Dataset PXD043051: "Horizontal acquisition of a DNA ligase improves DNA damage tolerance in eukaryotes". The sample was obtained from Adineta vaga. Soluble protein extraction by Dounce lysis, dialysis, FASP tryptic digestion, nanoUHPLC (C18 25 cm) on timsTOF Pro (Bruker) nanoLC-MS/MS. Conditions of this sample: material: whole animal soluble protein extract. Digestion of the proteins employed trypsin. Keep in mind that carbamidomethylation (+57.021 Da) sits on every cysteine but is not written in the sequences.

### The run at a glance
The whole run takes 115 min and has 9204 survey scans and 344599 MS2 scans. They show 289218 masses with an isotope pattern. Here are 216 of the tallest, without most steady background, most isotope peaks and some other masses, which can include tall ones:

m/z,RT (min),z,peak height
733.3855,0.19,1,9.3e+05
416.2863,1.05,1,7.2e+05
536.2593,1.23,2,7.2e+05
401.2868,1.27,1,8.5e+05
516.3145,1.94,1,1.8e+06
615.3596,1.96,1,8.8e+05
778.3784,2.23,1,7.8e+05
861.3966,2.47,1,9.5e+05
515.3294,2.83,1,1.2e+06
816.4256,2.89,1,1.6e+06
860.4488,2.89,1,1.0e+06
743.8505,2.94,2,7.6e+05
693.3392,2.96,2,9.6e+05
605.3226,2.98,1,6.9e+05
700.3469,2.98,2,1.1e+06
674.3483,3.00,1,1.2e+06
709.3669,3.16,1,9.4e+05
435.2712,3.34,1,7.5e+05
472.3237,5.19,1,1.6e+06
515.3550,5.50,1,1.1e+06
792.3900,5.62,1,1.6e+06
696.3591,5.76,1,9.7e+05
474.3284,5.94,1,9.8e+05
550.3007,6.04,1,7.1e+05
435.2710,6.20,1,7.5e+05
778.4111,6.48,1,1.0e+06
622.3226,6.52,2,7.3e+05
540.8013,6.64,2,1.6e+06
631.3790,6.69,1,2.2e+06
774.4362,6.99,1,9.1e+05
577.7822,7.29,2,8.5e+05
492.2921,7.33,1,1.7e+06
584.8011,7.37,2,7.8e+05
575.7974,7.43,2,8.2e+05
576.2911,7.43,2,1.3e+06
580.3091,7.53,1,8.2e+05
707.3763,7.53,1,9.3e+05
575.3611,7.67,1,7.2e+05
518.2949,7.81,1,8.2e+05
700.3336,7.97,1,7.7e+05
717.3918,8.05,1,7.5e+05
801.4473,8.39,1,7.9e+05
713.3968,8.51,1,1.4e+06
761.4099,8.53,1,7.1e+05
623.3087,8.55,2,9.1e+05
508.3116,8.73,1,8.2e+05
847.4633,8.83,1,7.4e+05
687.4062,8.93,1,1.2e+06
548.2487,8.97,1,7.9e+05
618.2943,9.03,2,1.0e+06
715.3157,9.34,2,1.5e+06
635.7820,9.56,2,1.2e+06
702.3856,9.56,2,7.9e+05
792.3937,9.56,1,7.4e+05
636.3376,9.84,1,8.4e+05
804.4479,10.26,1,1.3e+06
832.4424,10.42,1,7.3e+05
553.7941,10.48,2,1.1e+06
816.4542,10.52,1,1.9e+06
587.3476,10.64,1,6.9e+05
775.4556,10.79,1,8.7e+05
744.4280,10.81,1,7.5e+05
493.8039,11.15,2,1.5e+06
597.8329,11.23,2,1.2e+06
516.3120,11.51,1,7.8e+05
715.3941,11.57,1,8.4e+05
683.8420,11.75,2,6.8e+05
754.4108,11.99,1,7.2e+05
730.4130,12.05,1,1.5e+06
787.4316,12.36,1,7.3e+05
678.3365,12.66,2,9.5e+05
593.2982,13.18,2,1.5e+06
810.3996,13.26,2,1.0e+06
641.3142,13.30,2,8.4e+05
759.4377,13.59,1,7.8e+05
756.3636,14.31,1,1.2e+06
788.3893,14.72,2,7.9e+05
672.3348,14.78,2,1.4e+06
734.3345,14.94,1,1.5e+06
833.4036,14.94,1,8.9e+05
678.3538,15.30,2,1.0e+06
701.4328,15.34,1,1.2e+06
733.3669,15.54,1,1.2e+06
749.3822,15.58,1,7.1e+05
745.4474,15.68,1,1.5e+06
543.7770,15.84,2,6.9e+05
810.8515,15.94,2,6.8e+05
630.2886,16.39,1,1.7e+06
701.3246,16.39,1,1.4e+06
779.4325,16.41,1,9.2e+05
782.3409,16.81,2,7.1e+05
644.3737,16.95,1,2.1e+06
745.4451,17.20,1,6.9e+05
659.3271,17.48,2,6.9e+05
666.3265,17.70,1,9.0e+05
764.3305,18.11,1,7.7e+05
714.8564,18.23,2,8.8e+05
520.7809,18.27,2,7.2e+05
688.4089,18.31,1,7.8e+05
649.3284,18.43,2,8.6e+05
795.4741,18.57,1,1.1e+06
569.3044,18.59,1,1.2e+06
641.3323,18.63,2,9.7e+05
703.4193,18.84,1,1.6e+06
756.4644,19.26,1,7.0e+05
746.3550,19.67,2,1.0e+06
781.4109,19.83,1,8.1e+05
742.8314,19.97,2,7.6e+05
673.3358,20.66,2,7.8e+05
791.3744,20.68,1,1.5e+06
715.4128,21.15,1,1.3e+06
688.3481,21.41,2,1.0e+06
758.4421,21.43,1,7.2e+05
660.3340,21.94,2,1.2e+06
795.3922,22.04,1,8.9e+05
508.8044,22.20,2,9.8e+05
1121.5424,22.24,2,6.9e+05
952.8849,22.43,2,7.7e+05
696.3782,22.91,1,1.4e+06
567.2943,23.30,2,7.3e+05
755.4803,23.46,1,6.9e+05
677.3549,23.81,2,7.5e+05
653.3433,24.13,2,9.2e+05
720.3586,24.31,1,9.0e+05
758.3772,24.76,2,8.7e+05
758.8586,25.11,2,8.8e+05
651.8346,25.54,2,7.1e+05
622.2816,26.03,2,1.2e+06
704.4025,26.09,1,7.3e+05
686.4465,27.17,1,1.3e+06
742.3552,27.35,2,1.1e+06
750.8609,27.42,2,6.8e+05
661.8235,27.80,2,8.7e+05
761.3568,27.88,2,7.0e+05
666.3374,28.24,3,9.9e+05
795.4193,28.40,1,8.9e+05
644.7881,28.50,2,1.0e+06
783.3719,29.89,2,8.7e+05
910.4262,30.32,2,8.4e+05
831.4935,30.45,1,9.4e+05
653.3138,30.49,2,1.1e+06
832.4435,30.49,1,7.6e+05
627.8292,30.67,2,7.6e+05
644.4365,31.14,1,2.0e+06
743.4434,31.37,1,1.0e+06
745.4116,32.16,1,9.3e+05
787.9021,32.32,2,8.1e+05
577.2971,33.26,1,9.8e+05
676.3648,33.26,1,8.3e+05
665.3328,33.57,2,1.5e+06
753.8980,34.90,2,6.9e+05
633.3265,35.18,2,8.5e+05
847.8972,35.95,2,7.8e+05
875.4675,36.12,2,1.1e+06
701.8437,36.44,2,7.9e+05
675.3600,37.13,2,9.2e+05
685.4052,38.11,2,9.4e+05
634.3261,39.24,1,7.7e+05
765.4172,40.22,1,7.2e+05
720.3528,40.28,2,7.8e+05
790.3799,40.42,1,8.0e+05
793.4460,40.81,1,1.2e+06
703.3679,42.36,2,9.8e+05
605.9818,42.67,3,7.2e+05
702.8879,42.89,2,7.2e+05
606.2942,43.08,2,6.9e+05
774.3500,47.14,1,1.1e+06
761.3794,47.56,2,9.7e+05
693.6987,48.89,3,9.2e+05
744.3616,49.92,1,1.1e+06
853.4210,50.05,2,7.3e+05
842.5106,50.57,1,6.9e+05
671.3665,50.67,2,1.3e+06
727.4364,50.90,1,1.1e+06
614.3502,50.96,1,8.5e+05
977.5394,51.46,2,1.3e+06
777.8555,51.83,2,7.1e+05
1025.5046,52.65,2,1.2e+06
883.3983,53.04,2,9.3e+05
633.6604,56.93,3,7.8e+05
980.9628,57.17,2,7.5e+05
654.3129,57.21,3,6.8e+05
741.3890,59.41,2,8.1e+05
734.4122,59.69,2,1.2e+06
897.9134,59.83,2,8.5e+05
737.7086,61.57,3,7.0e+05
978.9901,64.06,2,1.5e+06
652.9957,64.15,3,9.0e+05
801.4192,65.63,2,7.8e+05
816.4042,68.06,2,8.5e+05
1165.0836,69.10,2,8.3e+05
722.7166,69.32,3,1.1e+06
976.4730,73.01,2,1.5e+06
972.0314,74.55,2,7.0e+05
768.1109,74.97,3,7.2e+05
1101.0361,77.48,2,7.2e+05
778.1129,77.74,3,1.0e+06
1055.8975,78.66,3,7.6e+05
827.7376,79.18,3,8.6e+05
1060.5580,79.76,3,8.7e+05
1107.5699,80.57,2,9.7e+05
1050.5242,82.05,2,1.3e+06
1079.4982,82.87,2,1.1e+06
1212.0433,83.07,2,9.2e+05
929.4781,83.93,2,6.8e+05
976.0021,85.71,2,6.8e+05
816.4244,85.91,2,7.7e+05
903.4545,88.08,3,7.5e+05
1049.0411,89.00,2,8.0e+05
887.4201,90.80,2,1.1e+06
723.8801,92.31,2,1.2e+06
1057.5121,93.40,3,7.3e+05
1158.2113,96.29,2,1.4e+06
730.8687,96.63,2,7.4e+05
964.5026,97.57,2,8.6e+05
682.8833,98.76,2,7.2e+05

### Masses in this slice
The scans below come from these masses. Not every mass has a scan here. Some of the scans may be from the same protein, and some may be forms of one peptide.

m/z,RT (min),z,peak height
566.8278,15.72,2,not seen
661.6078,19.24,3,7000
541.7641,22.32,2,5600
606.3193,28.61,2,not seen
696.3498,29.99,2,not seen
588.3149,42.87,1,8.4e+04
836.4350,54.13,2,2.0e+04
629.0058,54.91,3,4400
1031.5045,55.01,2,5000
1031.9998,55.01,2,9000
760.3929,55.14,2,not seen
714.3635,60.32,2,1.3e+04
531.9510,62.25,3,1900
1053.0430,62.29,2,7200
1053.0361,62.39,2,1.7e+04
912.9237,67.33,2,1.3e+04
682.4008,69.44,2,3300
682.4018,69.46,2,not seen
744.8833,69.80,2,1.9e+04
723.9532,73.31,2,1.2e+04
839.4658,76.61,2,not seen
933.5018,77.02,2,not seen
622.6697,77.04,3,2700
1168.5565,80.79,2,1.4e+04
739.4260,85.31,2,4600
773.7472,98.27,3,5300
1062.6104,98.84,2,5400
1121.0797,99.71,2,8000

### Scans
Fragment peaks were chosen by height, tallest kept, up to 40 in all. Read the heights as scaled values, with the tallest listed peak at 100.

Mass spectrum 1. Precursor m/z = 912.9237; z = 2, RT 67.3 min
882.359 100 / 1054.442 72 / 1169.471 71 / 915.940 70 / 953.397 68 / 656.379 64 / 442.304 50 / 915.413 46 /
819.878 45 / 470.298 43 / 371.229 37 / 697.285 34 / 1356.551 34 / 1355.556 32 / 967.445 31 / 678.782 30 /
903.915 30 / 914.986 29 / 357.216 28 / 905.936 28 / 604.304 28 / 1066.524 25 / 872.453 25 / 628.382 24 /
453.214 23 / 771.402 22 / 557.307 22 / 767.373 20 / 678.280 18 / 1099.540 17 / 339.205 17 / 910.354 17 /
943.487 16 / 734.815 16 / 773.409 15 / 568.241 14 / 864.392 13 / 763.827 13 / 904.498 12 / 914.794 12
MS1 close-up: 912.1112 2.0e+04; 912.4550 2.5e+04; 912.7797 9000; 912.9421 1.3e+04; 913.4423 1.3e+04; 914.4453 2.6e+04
Sequence: VSLGLWDTAGQEDYDR
Match probability: 0.99
From: Uncharacterized protein (EDS130_LOCUS6965, A0A813VI63, Adineta ricciae)
Identified fragments: 882.359 is y7, 1054.442 is y9, 1169.471 is y10, 953.397 is y8, 656.379 is b6, 442.304 is a5, 819.878 is y14(2+), 470.298 is b5, 371.229 is internal SLGL, 697.285 is y5, 1356.551 is y11 M+1, 1355.556 is y11, 903.915 is precursor-H2O(2+), 357.216 is b4, 872.453 is b8, 628.382 is a6, 453.214 is y3, 771.402 is b7, 678.280 is y11(2+), 339.205 is b4-H2O, 943.487 is b9, 734.815 is y12(2+), 568.241 is y4

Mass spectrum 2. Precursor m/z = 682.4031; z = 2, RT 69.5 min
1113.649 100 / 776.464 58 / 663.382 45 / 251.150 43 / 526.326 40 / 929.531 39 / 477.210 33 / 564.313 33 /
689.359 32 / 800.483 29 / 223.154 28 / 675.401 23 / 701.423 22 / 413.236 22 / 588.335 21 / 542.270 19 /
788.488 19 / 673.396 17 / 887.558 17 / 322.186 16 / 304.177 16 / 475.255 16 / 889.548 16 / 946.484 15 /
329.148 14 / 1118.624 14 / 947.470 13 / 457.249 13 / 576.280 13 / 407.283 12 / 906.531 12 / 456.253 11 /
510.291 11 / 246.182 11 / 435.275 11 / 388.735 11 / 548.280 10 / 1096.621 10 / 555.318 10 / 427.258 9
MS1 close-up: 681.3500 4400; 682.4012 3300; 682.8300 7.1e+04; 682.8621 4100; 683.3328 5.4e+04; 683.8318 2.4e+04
Sequence: HIALEVILNDVK
Match probability: 0.95
From: Glutamyl-tRNA(Gln) amidotransferase subunit B, mitochondrial (OKA104_LOCUS2757, A0A813TYS8, Adineta steineri)
Identified fragments: 1113.649 is y10, 776.464 is b7, 663.382 is b6, 251.150 is b2, 929.531 is y8, 564.313 is b5, 800.483 is y7, 223.154 is a2, 701.423 is y6, 588.335 is y5, 673.396 is precursor-H2O(2+), 322.186 is b3, 304.177 is b3-H2O, 475.255 is y4, 889.548 is b8, 329.148 is internal NDV, 1118.624 is b10, 457.249 is y4-H2O, 246.182 is y2, 435.275 is b4, 388.735 is b7(2+), 1096.621 is y10-NH3, 427.258 is internal IALE

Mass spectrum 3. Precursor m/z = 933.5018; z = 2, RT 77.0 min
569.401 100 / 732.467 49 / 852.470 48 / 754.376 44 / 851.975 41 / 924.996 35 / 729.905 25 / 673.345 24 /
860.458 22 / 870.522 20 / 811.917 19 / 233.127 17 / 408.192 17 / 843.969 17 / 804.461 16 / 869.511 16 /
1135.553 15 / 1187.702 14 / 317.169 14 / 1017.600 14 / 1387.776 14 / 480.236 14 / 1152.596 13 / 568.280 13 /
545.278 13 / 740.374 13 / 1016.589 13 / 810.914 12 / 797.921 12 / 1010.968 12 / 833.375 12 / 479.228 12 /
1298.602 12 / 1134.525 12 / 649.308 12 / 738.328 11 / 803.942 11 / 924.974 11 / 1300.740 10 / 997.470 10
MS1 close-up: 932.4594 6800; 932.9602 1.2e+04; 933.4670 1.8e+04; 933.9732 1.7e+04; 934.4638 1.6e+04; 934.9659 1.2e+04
Sequence: YPFASNGLFHYPLLVK
Match probability: 0.99
From: Glutamyl-tRNA(Gln) amidotransferase subunit B, mitochondrial (OKA104_LOCUS2757, A0A813TYS8, Adineta steineri)
Identified fragments: 569.401 is y5, 732.467 is y6, 852.470 is y15(2+) M+1, 754.376 is b13(2+), 851.975 is y15(2+), 924.996 is precursor-NH3(2+), 729.905 is y13(2+), 860.458 is b15(2+), 233.127 is a2, 408.192 is b3, 869.511 is y7, 1017.600 is y8 M+1, 1387.776 is y12, 1016.589 is y8, 810.914 is b14(2+), 833.375 is b8-NH3, 479.228 is b4, 1134.525 is b10, 649.308 is b11(2+), 1300.740 is y11, 997.470 is b9

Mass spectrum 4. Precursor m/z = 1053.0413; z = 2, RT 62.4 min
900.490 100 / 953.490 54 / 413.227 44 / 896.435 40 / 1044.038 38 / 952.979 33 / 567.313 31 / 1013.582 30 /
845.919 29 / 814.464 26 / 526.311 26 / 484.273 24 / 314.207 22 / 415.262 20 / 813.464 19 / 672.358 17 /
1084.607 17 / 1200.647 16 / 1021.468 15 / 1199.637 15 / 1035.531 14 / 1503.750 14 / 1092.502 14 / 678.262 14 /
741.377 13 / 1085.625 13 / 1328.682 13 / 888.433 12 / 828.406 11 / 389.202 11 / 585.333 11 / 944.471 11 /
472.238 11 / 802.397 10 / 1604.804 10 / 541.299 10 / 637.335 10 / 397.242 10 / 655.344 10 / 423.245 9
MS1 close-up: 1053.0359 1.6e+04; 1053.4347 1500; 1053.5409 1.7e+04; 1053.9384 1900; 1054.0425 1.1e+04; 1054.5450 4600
Sequence: no confident match

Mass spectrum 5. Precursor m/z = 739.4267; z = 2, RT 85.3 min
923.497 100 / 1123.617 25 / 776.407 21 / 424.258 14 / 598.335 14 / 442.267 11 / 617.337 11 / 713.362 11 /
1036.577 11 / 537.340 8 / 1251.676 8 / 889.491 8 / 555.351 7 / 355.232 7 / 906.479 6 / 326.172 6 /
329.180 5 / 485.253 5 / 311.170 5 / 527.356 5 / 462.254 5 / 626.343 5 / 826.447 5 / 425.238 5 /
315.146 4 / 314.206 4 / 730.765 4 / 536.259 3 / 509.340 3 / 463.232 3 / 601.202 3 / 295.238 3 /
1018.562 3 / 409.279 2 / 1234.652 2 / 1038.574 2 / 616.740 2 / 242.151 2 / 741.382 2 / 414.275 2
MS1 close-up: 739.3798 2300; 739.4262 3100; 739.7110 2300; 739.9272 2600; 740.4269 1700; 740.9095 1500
Sequence: ILQSLPIDIYFR
Match probability: 0.99
From: Glutamyl-tRNA(Gln) amidotransferase subunit B, mitochondrial (OKA104_LOCUS2757, A0A813TYS8, Adineta steineri)
Identified fragments: 923.497 is y7, 1123.617 is y9, 424.258 is b4-H2O, 598.335 is y4, 442.267 is b4, 617.337 is y10-H2O(2+), 713.362 is y5, 1036.577 is y8, 537.340 is b5-H2O, 1251.676 is y10, 555.351 is b5, 355.232 is b3, 906.479 is y7-NH3, 326.172 is internal PID, 329.180 is internal LQS, 485.253 is y3, 311.170 is internal LQS-H2O, 527.356 is a5, 462.254 is y7(2+), 626.343 is y10(2+), 826.447 is y6, 425.238 is b4-NH3, 1234.652 is y10-NH3, 242.151 is internal LQ

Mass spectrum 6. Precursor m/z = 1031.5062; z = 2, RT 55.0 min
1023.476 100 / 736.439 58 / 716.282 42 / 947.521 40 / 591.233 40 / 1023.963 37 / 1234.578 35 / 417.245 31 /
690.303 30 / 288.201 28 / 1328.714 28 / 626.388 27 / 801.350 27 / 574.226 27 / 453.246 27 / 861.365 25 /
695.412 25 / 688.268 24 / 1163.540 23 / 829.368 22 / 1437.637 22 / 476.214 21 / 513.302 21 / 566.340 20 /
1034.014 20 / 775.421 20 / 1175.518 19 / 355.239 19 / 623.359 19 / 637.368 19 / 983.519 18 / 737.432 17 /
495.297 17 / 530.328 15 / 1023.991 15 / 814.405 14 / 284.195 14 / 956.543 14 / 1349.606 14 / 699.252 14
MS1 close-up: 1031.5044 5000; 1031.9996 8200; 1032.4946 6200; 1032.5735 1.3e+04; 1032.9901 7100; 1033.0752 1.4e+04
Sequence: VNDQQQIDENTNMLEIR with an M+2 precursor
Match probability: 0.60
Could also be: another sequence or form, 0.40
From: a variant or close relative of Uncharacterized protein (EDS130_LOCUS21773, A0A814MSJ7, Adineta ricciae), if the peptide is right
Identified fragments: 1234.578 is y10, 417.245 is y3, 288.201 is y2, 513.302 is y4-NH3, 775.421 is y6, 530.328 is y4

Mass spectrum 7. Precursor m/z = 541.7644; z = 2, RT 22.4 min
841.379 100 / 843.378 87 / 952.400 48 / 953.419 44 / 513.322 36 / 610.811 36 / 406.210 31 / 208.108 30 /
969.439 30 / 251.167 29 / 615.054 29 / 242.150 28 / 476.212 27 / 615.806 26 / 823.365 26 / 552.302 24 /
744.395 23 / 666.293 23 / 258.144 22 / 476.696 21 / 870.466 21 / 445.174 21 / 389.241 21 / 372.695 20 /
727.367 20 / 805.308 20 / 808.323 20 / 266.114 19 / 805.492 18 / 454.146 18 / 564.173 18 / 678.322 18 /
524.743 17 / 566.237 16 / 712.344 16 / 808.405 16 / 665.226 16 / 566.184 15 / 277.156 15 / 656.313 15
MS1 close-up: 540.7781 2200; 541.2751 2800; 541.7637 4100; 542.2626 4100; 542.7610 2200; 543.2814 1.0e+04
Sequence: LQECYIEK
Match probability: 0.95
From: Glutamyl/glutaminyl-tRNA synthetase class Ib catalytic domain-containing protein (OXD698_LOCUS43287, A0A820EM28, Adineta steineri)
Identified fragments: 841.379 is y6, 969.439 is y7, 242.150 is b2, 476.212 is y7-H2O(2+), 823.365 is y6-H2O, 552.302 is y4, 258.144 is y2-H2O, 389.241 is y3, 712.344 is y5

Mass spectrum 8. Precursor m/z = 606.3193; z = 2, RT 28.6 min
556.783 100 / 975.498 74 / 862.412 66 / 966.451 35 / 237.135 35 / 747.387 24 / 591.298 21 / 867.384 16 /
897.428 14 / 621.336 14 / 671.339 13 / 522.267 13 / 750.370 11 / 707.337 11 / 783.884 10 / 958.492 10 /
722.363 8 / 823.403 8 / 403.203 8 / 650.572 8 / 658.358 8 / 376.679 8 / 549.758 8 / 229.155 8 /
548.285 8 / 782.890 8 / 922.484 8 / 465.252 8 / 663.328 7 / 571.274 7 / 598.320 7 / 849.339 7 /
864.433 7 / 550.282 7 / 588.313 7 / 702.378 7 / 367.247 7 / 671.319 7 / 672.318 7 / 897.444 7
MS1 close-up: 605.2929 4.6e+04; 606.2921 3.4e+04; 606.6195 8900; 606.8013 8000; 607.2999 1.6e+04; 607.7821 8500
Sequence: VHIDGVETDVK
Match probability: 0.99
From: Cupin type-2 domain-containing protein (EDS130_LOCUS39814, A0A815PZR9, Adineta ricciae)
Identified fragments: 556.783 is y10(2+), 975.498 is y9, 862.412 is y8, 966.451 is b9, 237.135 is b2, 747.387 is y7, 591.298 is y5, 621.336 is b6, 522.267 is b5, 229.155 is y2-NH3

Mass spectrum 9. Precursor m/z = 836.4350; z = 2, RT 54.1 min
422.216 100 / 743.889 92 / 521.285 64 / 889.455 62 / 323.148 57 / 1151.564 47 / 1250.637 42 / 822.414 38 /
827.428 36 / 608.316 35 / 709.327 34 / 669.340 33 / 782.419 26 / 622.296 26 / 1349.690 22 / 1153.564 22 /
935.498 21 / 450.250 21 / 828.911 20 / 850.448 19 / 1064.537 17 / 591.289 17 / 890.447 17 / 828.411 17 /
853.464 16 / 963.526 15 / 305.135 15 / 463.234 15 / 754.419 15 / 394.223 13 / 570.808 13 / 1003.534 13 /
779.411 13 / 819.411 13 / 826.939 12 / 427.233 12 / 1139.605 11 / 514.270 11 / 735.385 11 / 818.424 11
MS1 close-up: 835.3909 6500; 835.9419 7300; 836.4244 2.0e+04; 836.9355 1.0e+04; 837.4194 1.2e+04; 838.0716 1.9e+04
Sequence: NAHVVSELLSGDFQR
Match probability: 0.90
From: Uncharacterized protein (EDS130_LOCUS21773, A0A814MSJ7, Adineta ricciae)
Identified fragments: 422.216 is b4, 743.889 is y13(2+), 521.285 is b5, 323.148 is b3, 1151.564 is y10, 1250.637 is y11, 822.414 is y7, 827.428 is precursor-H2O(2+), 608.316 is b6, 709.327 is y6, 622.296 is y5, 1349.690 is y12, 935.498 is y8, 450.250 is y3, 850.448 is b8, 1064.537 is y9, 591.289 is b6-NH3, 963.526 is b9, 305.135 is b3-H2O, 394.223 is a4, 779.411 is y14(2+), 735.385 is y13-NH3(2+)

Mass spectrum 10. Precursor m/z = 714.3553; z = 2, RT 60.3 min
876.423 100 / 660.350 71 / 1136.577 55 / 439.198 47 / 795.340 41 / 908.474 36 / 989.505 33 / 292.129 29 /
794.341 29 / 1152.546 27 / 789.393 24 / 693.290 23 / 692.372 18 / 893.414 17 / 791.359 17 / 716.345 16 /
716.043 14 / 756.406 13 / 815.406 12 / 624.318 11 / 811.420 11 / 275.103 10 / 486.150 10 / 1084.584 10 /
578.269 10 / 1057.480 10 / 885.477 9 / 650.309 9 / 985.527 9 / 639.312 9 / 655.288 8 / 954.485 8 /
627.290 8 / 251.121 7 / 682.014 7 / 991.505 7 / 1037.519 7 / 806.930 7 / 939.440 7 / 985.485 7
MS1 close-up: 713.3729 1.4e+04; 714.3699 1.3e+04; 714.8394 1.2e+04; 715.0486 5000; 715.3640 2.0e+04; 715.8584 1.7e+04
Sequence: YQFISEPLGSMR
Match probability: 0.90
From: Uncharacterized protein (EDS130_LOCUS21773, A0A814MSJ7, Adineta ricciae)
Identified fragments: 876.423 is y8, 660.350 is y6, 1136.577 is y10, 439.198 is b3, 989.505 is y9, 292.129 is b2, 789.393 is y7, 275.103 is b2-NH3, 639.312 is b5

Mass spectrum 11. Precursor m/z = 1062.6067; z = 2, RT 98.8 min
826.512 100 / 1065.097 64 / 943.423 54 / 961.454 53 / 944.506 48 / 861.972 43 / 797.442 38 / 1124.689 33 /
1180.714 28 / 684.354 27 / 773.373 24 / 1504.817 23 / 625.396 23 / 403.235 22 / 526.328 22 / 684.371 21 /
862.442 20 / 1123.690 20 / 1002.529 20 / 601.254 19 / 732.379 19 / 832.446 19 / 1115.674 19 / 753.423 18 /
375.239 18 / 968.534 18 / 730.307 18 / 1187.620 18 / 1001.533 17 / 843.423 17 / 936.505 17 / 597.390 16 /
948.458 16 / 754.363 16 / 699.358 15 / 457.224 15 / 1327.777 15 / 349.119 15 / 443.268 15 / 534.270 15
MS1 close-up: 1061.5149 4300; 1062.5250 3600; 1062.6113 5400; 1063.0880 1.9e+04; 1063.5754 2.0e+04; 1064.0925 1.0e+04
Sequence: VGILDADIFGPSIPTLLNLR
Match probability: 0.90
From: Glutamyl-tRNA(Gln) amidotransferase subunit B, mitochondrial (OKA104_LOCUS2757, A0A813TYS8, Adineta steineri)
Identified fragments: 826.512 is y7, 944.506 is b9, 797.442 is b8, 1180.714 is y11, 684.354 is b7, 1123.690 is y10, 1002.529 is b10 M+1, 1001.533 is b10, 1327.777 is y12

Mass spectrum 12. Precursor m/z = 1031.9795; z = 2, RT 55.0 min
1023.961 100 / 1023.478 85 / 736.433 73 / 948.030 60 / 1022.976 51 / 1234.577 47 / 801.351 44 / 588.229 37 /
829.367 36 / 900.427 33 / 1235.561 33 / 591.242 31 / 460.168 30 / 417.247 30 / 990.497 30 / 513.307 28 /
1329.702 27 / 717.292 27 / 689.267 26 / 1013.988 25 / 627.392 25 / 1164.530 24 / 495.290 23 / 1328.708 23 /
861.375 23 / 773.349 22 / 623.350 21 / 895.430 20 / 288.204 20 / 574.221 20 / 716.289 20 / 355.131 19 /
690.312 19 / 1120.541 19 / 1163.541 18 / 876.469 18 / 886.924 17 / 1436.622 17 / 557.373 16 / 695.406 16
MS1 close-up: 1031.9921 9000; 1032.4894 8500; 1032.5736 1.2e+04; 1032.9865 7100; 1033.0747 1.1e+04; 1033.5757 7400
Sequence: TDDQQQIDENTNMLEIR
Match probability: 0.99
From: Uncharacterized protein (EDS130_LOCUS21773, A0A814MSJ7, Adineta ricciae)
Identified fragments: 1023.478 is precursor-NH3(2+), 1022.976 is precursor-H2O(2+), 1234.577 is y10, 588.229 is b5, 829.367 is b7, 460.168 is b4, 417.247 is y3, 990.497 is y8, 513.307 is y4-NH3, 288.204 is y2, 716.289 is b6, 876.469 is y7

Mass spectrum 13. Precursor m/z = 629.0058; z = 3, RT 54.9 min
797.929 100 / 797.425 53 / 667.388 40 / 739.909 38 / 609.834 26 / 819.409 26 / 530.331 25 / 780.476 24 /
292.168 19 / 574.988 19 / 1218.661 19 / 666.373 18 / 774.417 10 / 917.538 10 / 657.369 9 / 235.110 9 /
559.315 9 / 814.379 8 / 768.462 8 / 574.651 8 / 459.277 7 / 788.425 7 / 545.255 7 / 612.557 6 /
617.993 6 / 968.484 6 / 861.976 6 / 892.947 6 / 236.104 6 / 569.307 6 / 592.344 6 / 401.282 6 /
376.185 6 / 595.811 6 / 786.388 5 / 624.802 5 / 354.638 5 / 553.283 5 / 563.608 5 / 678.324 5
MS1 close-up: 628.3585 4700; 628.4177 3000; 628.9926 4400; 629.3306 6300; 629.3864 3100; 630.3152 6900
Sequence: YKDFLTAEHLHELLR
Match probability: 0.99
From: Glutamyl-tRNA(Gln) amidotransferase subunit B, mitochondrial (OKA104_LOCUS2757, A0A813TYS8, Adineta steineri)
Identified fragments: 797.929 is y13(2+) M+1, 797.425 is y13(2+), 667.388 is y5, 739.909 is y12(2+), 609.834 is y10(2+), 530.331 is y4, 780.476 is y6, 292.168 is b2, 1218.661 is y10, 666.373 is y11(2+), 917.538 is y7, 657.369 is y11-H2O(2+), 559.315 is y9(2+), 574.651 is y14(3+), 459.277 is y7(2+), 788.425 is y13-H2O(2+), 968.484 is b8, 401.282 is y3, 376.185 is b6-NH3(2+)

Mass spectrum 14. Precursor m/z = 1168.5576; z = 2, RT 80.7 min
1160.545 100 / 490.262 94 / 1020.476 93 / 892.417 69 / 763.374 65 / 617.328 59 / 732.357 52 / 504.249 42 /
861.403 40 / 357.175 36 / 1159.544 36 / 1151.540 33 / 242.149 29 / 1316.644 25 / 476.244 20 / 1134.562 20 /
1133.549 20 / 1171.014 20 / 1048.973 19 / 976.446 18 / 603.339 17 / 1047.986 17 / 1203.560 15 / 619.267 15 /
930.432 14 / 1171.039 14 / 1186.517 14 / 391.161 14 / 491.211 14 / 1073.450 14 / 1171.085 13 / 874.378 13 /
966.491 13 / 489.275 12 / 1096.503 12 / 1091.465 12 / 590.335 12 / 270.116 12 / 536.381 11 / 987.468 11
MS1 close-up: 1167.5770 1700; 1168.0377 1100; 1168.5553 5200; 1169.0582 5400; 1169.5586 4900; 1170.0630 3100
Sequence: LQDFLDENDLIQECLTQNK
Match probability: 0.99
From: Uncharacterized protein (EDS130_LOCUS21773, A0A814MSJ7, Adineta ricciae)
Identified fragments: 490.262 is y4, 1020.476 is y8, 892.417 is y7, 763.374 is y6, 617.328 is b5, 732.357 is b6, 504.249 is b4, 861.403 is b7, 357.175 is b3, 1159.544 is precursor-H2O(2+), 242.149 is b2, 1316.644 is b11, 1134.562 is y9 M+1, 1133.549 is y9, 603.339 is y5, 1047.986 is y17(2+), 1203.560 is b10, 1186.517 is b10-NH3, 391.161 is internal QDF, 491.211 is internal DFLD, 1073.450 is b9-NH3

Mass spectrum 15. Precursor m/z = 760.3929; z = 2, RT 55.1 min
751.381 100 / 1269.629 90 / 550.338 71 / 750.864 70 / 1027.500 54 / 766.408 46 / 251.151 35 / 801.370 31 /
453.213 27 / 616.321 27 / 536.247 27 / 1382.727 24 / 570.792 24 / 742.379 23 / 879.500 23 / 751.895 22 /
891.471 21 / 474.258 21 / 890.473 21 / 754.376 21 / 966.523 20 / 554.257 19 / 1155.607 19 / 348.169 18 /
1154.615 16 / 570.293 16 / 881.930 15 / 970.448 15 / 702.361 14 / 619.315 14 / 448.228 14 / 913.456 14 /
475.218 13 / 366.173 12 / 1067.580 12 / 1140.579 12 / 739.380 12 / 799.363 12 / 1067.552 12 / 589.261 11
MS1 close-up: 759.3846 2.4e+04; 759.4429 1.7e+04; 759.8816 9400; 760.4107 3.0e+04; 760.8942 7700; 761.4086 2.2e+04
Sequence: HLDSTSITDVLYR
Match probability: 0.99
From: Uncharacterized protein (EDS130_LOCUS21773, A0A814MSJ7, Adineta ricciae)
Identified fragments: 751.381 is precursor-H2O(2+), 1269.629 is y11, 550.338 is y4, 766.408 is y6, 251.151 is b2, 453.213 is b4, 536.247 is b5-H2O, 1382.727 is y12, 879.500 is y7, 754.376 is b7, 966.523 is y8, 554.257 is b5, 348.169 is b3-H2O, 1154.615 is y10, 970.448 is b9, 366.173 is b3, 1067.580 is y9

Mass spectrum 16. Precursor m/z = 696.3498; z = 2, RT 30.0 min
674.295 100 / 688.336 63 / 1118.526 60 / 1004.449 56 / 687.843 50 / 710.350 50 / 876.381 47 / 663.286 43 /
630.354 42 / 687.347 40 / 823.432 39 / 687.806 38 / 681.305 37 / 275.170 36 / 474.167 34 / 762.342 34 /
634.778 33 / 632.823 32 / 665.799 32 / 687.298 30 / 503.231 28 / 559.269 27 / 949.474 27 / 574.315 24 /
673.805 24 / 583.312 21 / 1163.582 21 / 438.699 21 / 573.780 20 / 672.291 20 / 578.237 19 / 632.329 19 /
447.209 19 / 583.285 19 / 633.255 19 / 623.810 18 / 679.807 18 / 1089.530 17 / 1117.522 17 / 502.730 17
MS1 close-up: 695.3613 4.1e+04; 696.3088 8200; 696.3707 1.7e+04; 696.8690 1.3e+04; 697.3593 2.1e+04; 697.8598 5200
Sequence: EDRDFVNQLQK
Match probability: 0.95
From: Uncharacterized protein (EDS130_LOCUS6965, A0A813VI63, Adineta ricciae)
Identified fragments: 1004.449 is b8, 687.843 is precursor-NH3(2+), 876.381 is b7, 663.286 is b5, 630.354 is y5, 687.347 is precursor-H2O(2+), 275.170 is y2, 762.342 is b6, 559.269 is b9(2+), 574.315 is y9(2+), 438.699 is b7(2+), 1089.530 is a9, 1117.522 is b9, 502.730 is b8(2+)

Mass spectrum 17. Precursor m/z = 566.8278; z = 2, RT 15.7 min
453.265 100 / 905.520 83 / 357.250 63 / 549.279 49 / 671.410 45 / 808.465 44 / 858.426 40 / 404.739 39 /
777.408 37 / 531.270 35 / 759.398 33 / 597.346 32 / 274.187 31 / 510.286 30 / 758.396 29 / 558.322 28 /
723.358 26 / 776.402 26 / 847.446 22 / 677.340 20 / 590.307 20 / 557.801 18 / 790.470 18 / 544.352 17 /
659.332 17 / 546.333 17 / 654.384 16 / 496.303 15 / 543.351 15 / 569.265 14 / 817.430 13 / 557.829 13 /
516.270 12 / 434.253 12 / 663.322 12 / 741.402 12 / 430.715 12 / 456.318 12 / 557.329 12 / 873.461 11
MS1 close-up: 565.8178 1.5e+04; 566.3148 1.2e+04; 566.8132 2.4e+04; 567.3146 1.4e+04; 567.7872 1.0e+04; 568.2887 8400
Sequence: LNPHQSVPIK
Match probability: 0.99
From: Uncharacterized protein (EDS130_LOCUS6965, A0A813VI63, Adineta ricciae)
Identified fragments: 453.265 is y8(2+), 905.520 is y8, 357.250 is y3, 549.279 is internal PHQSV, 671.410 is y6, 808.465 is y7, 404.739 is y7(2+), 510.286 is y9(2+), 758.396 is b7-H2O, 558.322 is precursor-NH3(2+), 776.402 is b7, 677.340 is b6, 590.307 is b5, 659.332 is b6-H2O, 654.384 is y6-NH3, 543.351 is y5, 557.829 is precursor-H2O(2+), 456.318 is y4, 873.461 is b8

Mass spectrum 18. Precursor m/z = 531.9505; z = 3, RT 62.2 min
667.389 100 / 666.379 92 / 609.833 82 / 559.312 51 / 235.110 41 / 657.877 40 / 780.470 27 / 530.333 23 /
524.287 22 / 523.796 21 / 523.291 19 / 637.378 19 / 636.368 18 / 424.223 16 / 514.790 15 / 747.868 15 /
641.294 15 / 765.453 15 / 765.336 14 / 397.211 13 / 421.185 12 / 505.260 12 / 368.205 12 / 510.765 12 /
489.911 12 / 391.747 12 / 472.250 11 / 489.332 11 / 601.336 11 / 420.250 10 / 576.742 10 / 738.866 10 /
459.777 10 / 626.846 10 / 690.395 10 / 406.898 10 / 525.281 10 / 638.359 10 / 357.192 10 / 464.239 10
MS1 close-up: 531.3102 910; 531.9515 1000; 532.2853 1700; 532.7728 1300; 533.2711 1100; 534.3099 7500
Compared with scan 13, the neutral mass is about 291.17 Da lighter. Shared peaks include that scan's y4, y5, y6, y9(2+), y10(2+) and y11(2+).
Sequence: DFLTAEHLHELLR
Match probability: 0.99
From: Glutamyl-tRNA(Gln) amidotransferase subunit B, mitochondrial (OKA104_LOCUS2757, A0A813TYS8, Adineta steineri)
Identified fragments: 667.389 is y5, 666.379 is y11(2+), 609.833 is y10(2+), 559.312 is y9(2+), 235.110 is a2, 780.470 is y6, 530.333 is y4, 523.796 is y8(2+), 514.790 is y8-H2O(2+), 464.239 is b8(2+)

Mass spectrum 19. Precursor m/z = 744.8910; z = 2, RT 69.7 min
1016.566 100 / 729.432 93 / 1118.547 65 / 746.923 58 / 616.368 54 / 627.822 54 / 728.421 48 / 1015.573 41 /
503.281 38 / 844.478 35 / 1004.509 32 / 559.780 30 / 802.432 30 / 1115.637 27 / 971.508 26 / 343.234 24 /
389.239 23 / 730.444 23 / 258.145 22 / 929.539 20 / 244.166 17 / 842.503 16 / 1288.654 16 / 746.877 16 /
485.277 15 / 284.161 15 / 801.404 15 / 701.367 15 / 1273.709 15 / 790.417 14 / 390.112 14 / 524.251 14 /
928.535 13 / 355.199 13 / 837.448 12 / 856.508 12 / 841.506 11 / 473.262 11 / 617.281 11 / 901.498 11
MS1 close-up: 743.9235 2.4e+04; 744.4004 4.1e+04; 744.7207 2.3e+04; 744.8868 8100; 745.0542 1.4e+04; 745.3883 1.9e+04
Sequence: no reliable match

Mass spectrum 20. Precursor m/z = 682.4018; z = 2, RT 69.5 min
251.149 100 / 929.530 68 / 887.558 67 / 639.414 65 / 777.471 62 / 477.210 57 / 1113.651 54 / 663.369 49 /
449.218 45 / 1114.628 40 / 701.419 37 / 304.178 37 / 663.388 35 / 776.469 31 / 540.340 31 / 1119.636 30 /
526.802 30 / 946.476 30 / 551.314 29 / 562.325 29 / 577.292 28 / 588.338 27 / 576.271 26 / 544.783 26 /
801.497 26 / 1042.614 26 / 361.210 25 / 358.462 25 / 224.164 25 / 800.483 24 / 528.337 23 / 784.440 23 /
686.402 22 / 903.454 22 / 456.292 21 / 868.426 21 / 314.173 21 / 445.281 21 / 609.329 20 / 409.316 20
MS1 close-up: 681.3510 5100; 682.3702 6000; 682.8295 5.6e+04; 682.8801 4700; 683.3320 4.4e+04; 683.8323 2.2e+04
The same precursor as scan 2 and at about the same time. The peaks in common include scan 2's b2, b6, b7, y5, y6, y7, y8 and y10.
Sequence: HIALEVILNDVK
Match probability: 0.95
From: Glutamyl-tRNA(Gln) amidotransferase subunit B, mitochondrial (OKA104_LOCUS2757, A0A813TYS8, Adineta steineri)
Identified fragments: 251.149 is b2, 929.530 is y8, 1113.651 is y10, 701.419 is y6, 304.178 is b3-H2O, 663.388 is b6, 776.469 is b7, 588.338 is y5, 1042.614 is y9, 361.210 is y3, 800.483 is y7, 314.173 is internal ALE, 445.281 is b8(2+)

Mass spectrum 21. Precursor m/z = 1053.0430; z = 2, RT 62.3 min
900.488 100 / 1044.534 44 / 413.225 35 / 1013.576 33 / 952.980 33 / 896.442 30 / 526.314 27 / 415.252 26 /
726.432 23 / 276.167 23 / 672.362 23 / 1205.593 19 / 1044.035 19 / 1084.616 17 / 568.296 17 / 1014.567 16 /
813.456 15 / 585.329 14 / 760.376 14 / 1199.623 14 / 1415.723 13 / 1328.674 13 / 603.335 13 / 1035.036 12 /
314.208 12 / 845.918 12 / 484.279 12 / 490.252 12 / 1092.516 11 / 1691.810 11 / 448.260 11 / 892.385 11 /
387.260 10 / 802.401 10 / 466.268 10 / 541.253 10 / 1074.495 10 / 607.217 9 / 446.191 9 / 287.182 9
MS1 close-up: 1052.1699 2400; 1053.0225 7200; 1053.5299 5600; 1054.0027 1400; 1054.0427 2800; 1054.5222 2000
Sequence: unassigned

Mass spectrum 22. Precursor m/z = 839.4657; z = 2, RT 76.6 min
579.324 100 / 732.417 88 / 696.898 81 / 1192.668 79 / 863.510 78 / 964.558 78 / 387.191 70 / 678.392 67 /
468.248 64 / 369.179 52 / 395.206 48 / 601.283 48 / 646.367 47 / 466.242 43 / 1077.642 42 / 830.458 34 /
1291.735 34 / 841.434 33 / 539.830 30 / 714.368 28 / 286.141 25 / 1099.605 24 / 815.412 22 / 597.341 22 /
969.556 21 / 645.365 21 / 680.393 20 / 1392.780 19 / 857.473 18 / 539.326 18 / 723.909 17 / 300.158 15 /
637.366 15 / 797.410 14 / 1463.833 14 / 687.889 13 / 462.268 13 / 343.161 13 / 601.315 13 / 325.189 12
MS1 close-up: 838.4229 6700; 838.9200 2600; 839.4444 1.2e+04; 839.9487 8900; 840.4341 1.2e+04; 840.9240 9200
Sequence: no reliable match

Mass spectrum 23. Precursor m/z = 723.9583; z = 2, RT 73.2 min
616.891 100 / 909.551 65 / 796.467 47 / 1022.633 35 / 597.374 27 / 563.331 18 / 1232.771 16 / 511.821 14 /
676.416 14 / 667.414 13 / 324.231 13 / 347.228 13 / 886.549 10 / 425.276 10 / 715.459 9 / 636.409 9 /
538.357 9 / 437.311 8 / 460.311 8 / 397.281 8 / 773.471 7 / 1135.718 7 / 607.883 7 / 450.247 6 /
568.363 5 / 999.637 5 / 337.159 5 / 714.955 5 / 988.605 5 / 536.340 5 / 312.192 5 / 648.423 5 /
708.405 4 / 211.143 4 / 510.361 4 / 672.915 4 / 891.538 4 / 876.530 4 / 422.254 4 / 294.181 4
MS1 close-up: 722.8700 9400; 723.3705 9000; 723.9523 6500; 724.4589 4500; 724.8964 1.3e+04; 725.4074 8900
Sequence: LTPLILAQHILSK
Match probability: 0.99
From: a variant or close relative of Uncharacterized protein (EDS130_LOCUS21773, A0A814MSJ7, Adineta ricciae)
Identified fragments: 616.891 is y11(2+), 909.551 is y8, 796.467 is y7, 1022.633 is y9, 597.374 is y5, 1232.771 is y11, 511.821 is y9(2+), 667.414 is y12(2+), 324.231 is internal PLI, 347.228 is y3, 425.276 is b4, 636.409 is internal PLILAQ, 538.357 is b5, 437.311 is internal PLIL, 460.311 is y4, 397.281 is a4, 1135.718 is y10, 607.883 is y11-H2O(2+), 450.247 is internal LAQH, 568.363 is y10(2+), 337.159 is internal AQH, 714.955 is precursor-H2O(2+), 312.192 is b3, 708.405 is y6-NH3, 211.143 is internal PL, 510.361 is a5, 891.538 is y8-H2O, 294.181 is b3-H2O

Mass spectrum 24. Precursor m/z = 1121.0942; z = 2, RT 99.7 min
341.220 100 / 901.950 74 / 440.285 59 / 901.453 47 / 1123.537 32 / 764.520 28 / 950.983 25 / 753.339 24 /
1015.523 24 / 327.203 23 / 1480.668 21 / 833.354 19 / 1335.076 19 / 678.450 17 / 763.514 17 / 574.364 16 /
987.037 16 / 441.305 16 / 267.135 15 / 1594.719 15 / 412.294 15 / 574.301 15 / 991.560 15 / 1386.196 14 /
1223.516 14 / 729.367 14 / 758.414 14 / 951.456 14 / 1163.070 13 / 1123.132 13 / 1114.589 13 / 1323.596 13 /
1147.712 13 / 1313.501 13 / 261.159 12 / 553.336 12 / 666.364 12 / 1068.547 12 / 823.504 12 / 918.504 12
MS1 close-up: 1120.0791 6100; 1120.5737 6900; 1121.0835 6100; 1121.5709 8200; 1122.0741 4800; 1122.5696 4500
Sequence: LVQVPILGVVENFSTYFCR
Match probability: 0.90
From: a variant or close relative of Glutamyl-tRNA(Gln) amidotransferase subunit B, mitochondrial (OKA104_LOCUS2757, A0A813TYS8, Adineta steineri)
Identified fragments: 341.220 is b3, 901.950 is y15(2+) M+1, 440.285 is b4, 901.453 is y15(2+), 950.983 is y16(2+), 327.203 is internal VQV, 833.354 is y6, 763.514 is b7, 412.294 is a4, 1223.516 is y9, 1147.712 is b11

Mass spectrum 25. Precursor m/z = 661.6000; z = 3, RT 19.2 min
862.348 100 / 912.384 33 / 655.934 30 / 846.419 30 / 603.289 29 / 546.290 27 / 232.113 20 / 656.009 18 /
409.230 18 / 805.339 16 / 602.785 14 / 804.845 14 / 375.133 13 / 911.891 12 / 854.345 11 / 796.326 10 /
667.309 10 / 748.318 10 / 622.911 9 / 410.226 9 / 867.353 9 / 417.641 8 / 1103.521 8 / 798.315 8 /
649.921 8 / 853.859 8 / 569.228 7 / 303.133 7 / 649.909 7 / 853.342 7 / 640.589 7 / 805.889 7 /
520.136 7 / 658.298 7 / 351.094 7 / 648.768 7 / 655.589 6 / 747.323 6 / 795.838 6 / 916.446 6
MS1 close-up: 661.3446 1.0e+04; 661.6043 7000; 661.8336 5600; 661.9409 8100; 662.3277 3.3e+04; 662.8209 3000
Sequence: CVDDCETQEWNHPHR
Match probability: 0.99
From: Cupin type-2 domain-containing protein (EDS130_LOCUS39814, A0A815PZR9, Adineta ricciae)
Identified fragments: 862.348 is y13(2+), 655.934 is precursor-NH3(3+), 846.419 is y6, 546.290 is y4, 232.113 is a2, 409.230 is y3, 805.339 is y12(2+) M+1, 602.785 is y9(2+), 804.845 is y12(2+), 375.133 is b3, 911.891 is y14(2+), 796.326 is y12-NH3(2+), 667.309 is y10(2+), 1103.521 is y8, 853.342 is y13-H2O(2+), 520.136 is internal DDCE, 658.298 is y10-H2O(2+), 655.589 is precursor-H2O(3+), 747.323 is y11(2+), 795.838 is y12-H2O(2+)

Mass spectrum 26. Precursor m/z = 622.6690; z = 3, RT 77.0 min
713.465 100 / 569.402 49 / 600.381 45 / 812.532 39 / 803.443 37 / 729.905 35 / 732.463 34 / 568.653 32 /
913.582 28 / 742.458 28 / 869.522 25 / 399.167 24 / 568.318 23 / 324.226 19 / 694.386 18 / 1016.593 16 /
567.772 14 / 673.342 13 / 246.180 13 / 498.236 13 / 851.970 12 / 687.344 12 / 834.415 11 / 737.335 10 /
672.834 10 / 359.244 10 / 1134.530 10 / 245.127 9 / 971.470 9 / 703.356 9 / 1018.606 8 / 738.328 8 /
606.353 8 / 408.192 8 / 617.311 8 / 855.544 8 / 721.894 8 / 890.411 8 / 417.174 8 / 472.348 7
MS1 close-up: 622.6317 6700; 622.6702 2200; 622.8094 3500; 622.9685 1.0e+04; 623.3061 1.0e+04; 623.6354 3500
Same neutral mass as scan 3, in a different charge state and at about the same time. Shared peaks include scan 3's b3, b10, y5, y6, y7, y8, y13(2+) and y15(2+).
Sequence: YPFASNGLFHYPLLVK
Match probability: 0.99
From: Glutamyl-tRNA(Gln) amidotransferase subunit B, mitochondrial (OKA104_LOCUS2757, A0A813TYS8, Adineta steineri)
Identified fragments: 569.402 is y5, 803.443 is y14(2+), 729.905 is y13(2+), 732.463 is y6, 568.653 is y15(3+) M+1, 869.522 is y7, 568.318 is y15(3+), 324.226 is internal PLL, 694.386 is y12(2+), 1016.593 is y8, 567.772 is b10(2+), 246.180 is y2, 851.970 is y15(2+), 737.335 is b7, 1134.530 is b10, 408.192 is b3, 472.348 is y4

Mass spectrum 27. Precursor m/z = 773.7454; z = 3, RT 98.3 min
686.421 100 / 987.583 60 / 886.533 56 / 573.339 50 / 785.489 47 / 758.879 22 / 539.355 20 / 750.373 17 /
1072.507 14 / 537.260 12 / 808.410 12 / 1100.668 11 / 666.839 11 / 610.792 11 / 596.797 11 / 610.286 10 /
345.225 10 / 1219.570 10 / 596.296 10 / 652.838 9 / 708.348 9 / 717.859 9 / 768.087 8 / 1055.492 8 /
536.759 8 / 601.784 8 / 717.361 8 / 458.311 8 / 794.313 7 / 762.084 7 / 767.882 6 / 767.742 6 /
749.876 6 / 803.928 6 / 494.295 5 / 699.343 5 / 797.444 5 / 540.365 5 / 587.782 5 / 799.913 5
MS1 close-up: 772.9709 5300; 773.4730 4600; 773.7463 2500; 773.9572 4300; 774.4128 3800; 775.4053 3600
Sequence: K(+14.02)PSLVSNGCDFLTTVLDLLGR
Match probability: 0.80
Could also be: another sequence or form, 0.20
From: a variant or close relative of Uncharacterized protein (EDS130_LOCUS21773, A0A814MSJ7, Adineta ricciae), if the peptide is right
Identified fragments: 686.421 is y6, 987.583 is y9, 886.533 is y8, 573.339 is y5, 785.489 is y7, 758.879 is b14-H2O(2+), 539.355 is b5, 1072.507 is b10, 808.410 is b15-H2O(2+), 1100.668 is y10, 666.839 is b12(2+), 610.792 is b11(2+) M+1, 610.286 is b11(2+), 345.225 is y3, 1219.570 is b11, 708.348 is b13-H2O(2+), 717.859 is b13(2+) M+1, 768.087 is precursor-NH3(3+), 1055.492 is b10-NH3, 536.759 is b10(2+), 601.784 is b11-NH3(2+), 717.361 is b13(2+), 458.311 is y4, 767.882 is b14(2+), 767.742 is precursor-H2O(3+), 494.295 is y9(2+), 797.444 is b8

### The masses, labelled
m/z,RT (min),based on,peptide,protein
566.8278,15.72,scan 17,LNPHQSVPIK,Uncharacterized protein (A0A813VI63)
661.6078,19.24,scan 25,CVDDCETQEWNHPHR,Cupin type-2 domain-containing protein (A0A815PZR9)
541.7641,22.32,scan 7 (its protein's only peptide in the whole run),LQECYIEK,Glutamyl/glutaminyl-tRNA synthetase class Ib catalytic domain-containing protein (A0A820EM28) (rests on one peptide)
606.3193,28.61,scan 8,VHIDGVETDVK,Cupin type-2 domain-containing protein (A0A815PZR9)
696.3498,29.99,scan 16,EDRDFVNQLQK,Uncharacterized protein (A0A813VI63)
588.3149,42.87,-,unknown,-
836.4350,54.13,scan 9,NAHVVSELLSGDFQR,Uncharacterized protein (A0A814MSJ7)
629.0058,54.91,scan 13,YKDFLTAEHLHELLR,"Glutamyl-tRNA(Gln) amidotransferase subunit B, mitochondrial (A0A813TYS8)"
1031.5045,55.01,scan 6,VNDQQQIDENTNMLEIR with an M+2 precursor (uncertain),"a variant or close relative of Uncharacterized protein (A0A814MSJ7), if the peptide is right"
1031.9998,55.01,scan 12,TDDQQQIDENTNMLEIR,Uncharacterized protein (A0A814MSJ7)
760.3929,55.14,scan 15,HLDSTSITDVLYR,Uncharacterized protein (A0A814MSJ7)
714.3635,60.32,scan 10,YQFISEPLGSMR,Uncharacterized protein (A0A814MSJ7)
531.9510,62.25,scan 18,DFLTAEHLHELLR,"Glutamyl-tRNA(Gln) amidotransferase subunit B, mitochondrial (A0A813TYS8)"
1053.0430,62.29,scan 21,unknown,-
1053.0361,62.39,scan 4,unknown,-
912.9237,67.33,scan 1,VSLGLWDTAGQEDYDR,Uncharacterized protein (A0A813VI63)
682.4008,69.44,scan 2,HIALEVILNDVK,"Glutamyl-tRNA(Gln) amidotransferase subunit B, mitochondrial (A0A813TYS8)"
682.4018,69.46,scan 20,HIALEVILNDVK,"Glutamyl-tRNA(Gln) amidotransferase subunit B, mitochondrial (A0A813TYS8)"
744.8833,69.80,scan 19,unknown,-
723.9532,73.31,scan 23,LTPLILAQHILSK,a variant or close relative of Uncharacterized protein (A0A814MSJ7)
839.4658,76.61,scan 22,unknown,-
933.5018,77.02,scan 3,YPFASNGLFHYPLLVK,"Glutamyl-tRNA(Gln) amidotransferase subunit B, mitochondrial (A0A813TYS8)"
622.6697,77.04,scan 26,YPFASNGLFHYPLLVK,"Glutamyl-tRNA(Gln) amidotransferase subunit B, mitochondrial (A0A813TYS8)"
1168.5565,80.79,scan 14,LQDFLDENDLIQECLTQNK,Uncharacterized protein (A0A814MSJ7)
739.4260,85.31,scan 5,ILQSLPIDIYFR,"Glutamyl-tRNA(Gln) amidotransferase subunit B, mitochondrial (A0A813TYS8)"
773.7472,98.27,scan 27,K(+14.02)PSLVSNGCDFLTTVLDLLGR (uncertain),"a variant or close relative of Uncharacterized protein (A0A814MSJ7), if the peptide is right"
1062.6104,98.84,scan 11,VGILDADIFGPSIPTLLNLR,"Glutamyl-tRNA(Gln) amidotransferase subunit B, mitochondrial (A0A813TYS8)"
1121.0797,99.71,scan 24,LVQVPILGVVENFSTYFCR,"a variant or close relative of Glutamyl-tRNA(Gln) amidotransferase subunit B, mitochondrial (A0A813TYS8)"

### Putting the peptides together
- Scans 1, 16 and 17: 3 peptides of Uncharacterized protein (EDS130_LOCUS6965, A0A813VI63, Adineta ricciae). These scans cover residues 5-14, 60-75 and 130-140 of its 201 residues.
- Scans 2, 3, 5, 11, 13, 18, 20, 24 and 26: 7 peptides of Glutamyl-tRNA(Gln) amidotransferase subunit B, mitochondrial (OKA104_LOCUS2757, A0A813TYS8, Adineta steineri) or of its close relatives.
- Scans 8 and 25: 2 peptides of Cupin type-2 domain-containing protein (EDS130_LOCUS39814, A0A815PZR9, Adineta ricciae). These scans cover residues 12-26 and 80-90 of its 138 residues.
- Scans 9, 10, 12, 14, 15 and 23: 6 peptides of Uncharacterized protein (EDS130_LOCUS21773, A0A814MSJ7, Adineta ricciae) or of its close relatives. Scans 6 and 27 may belong here too.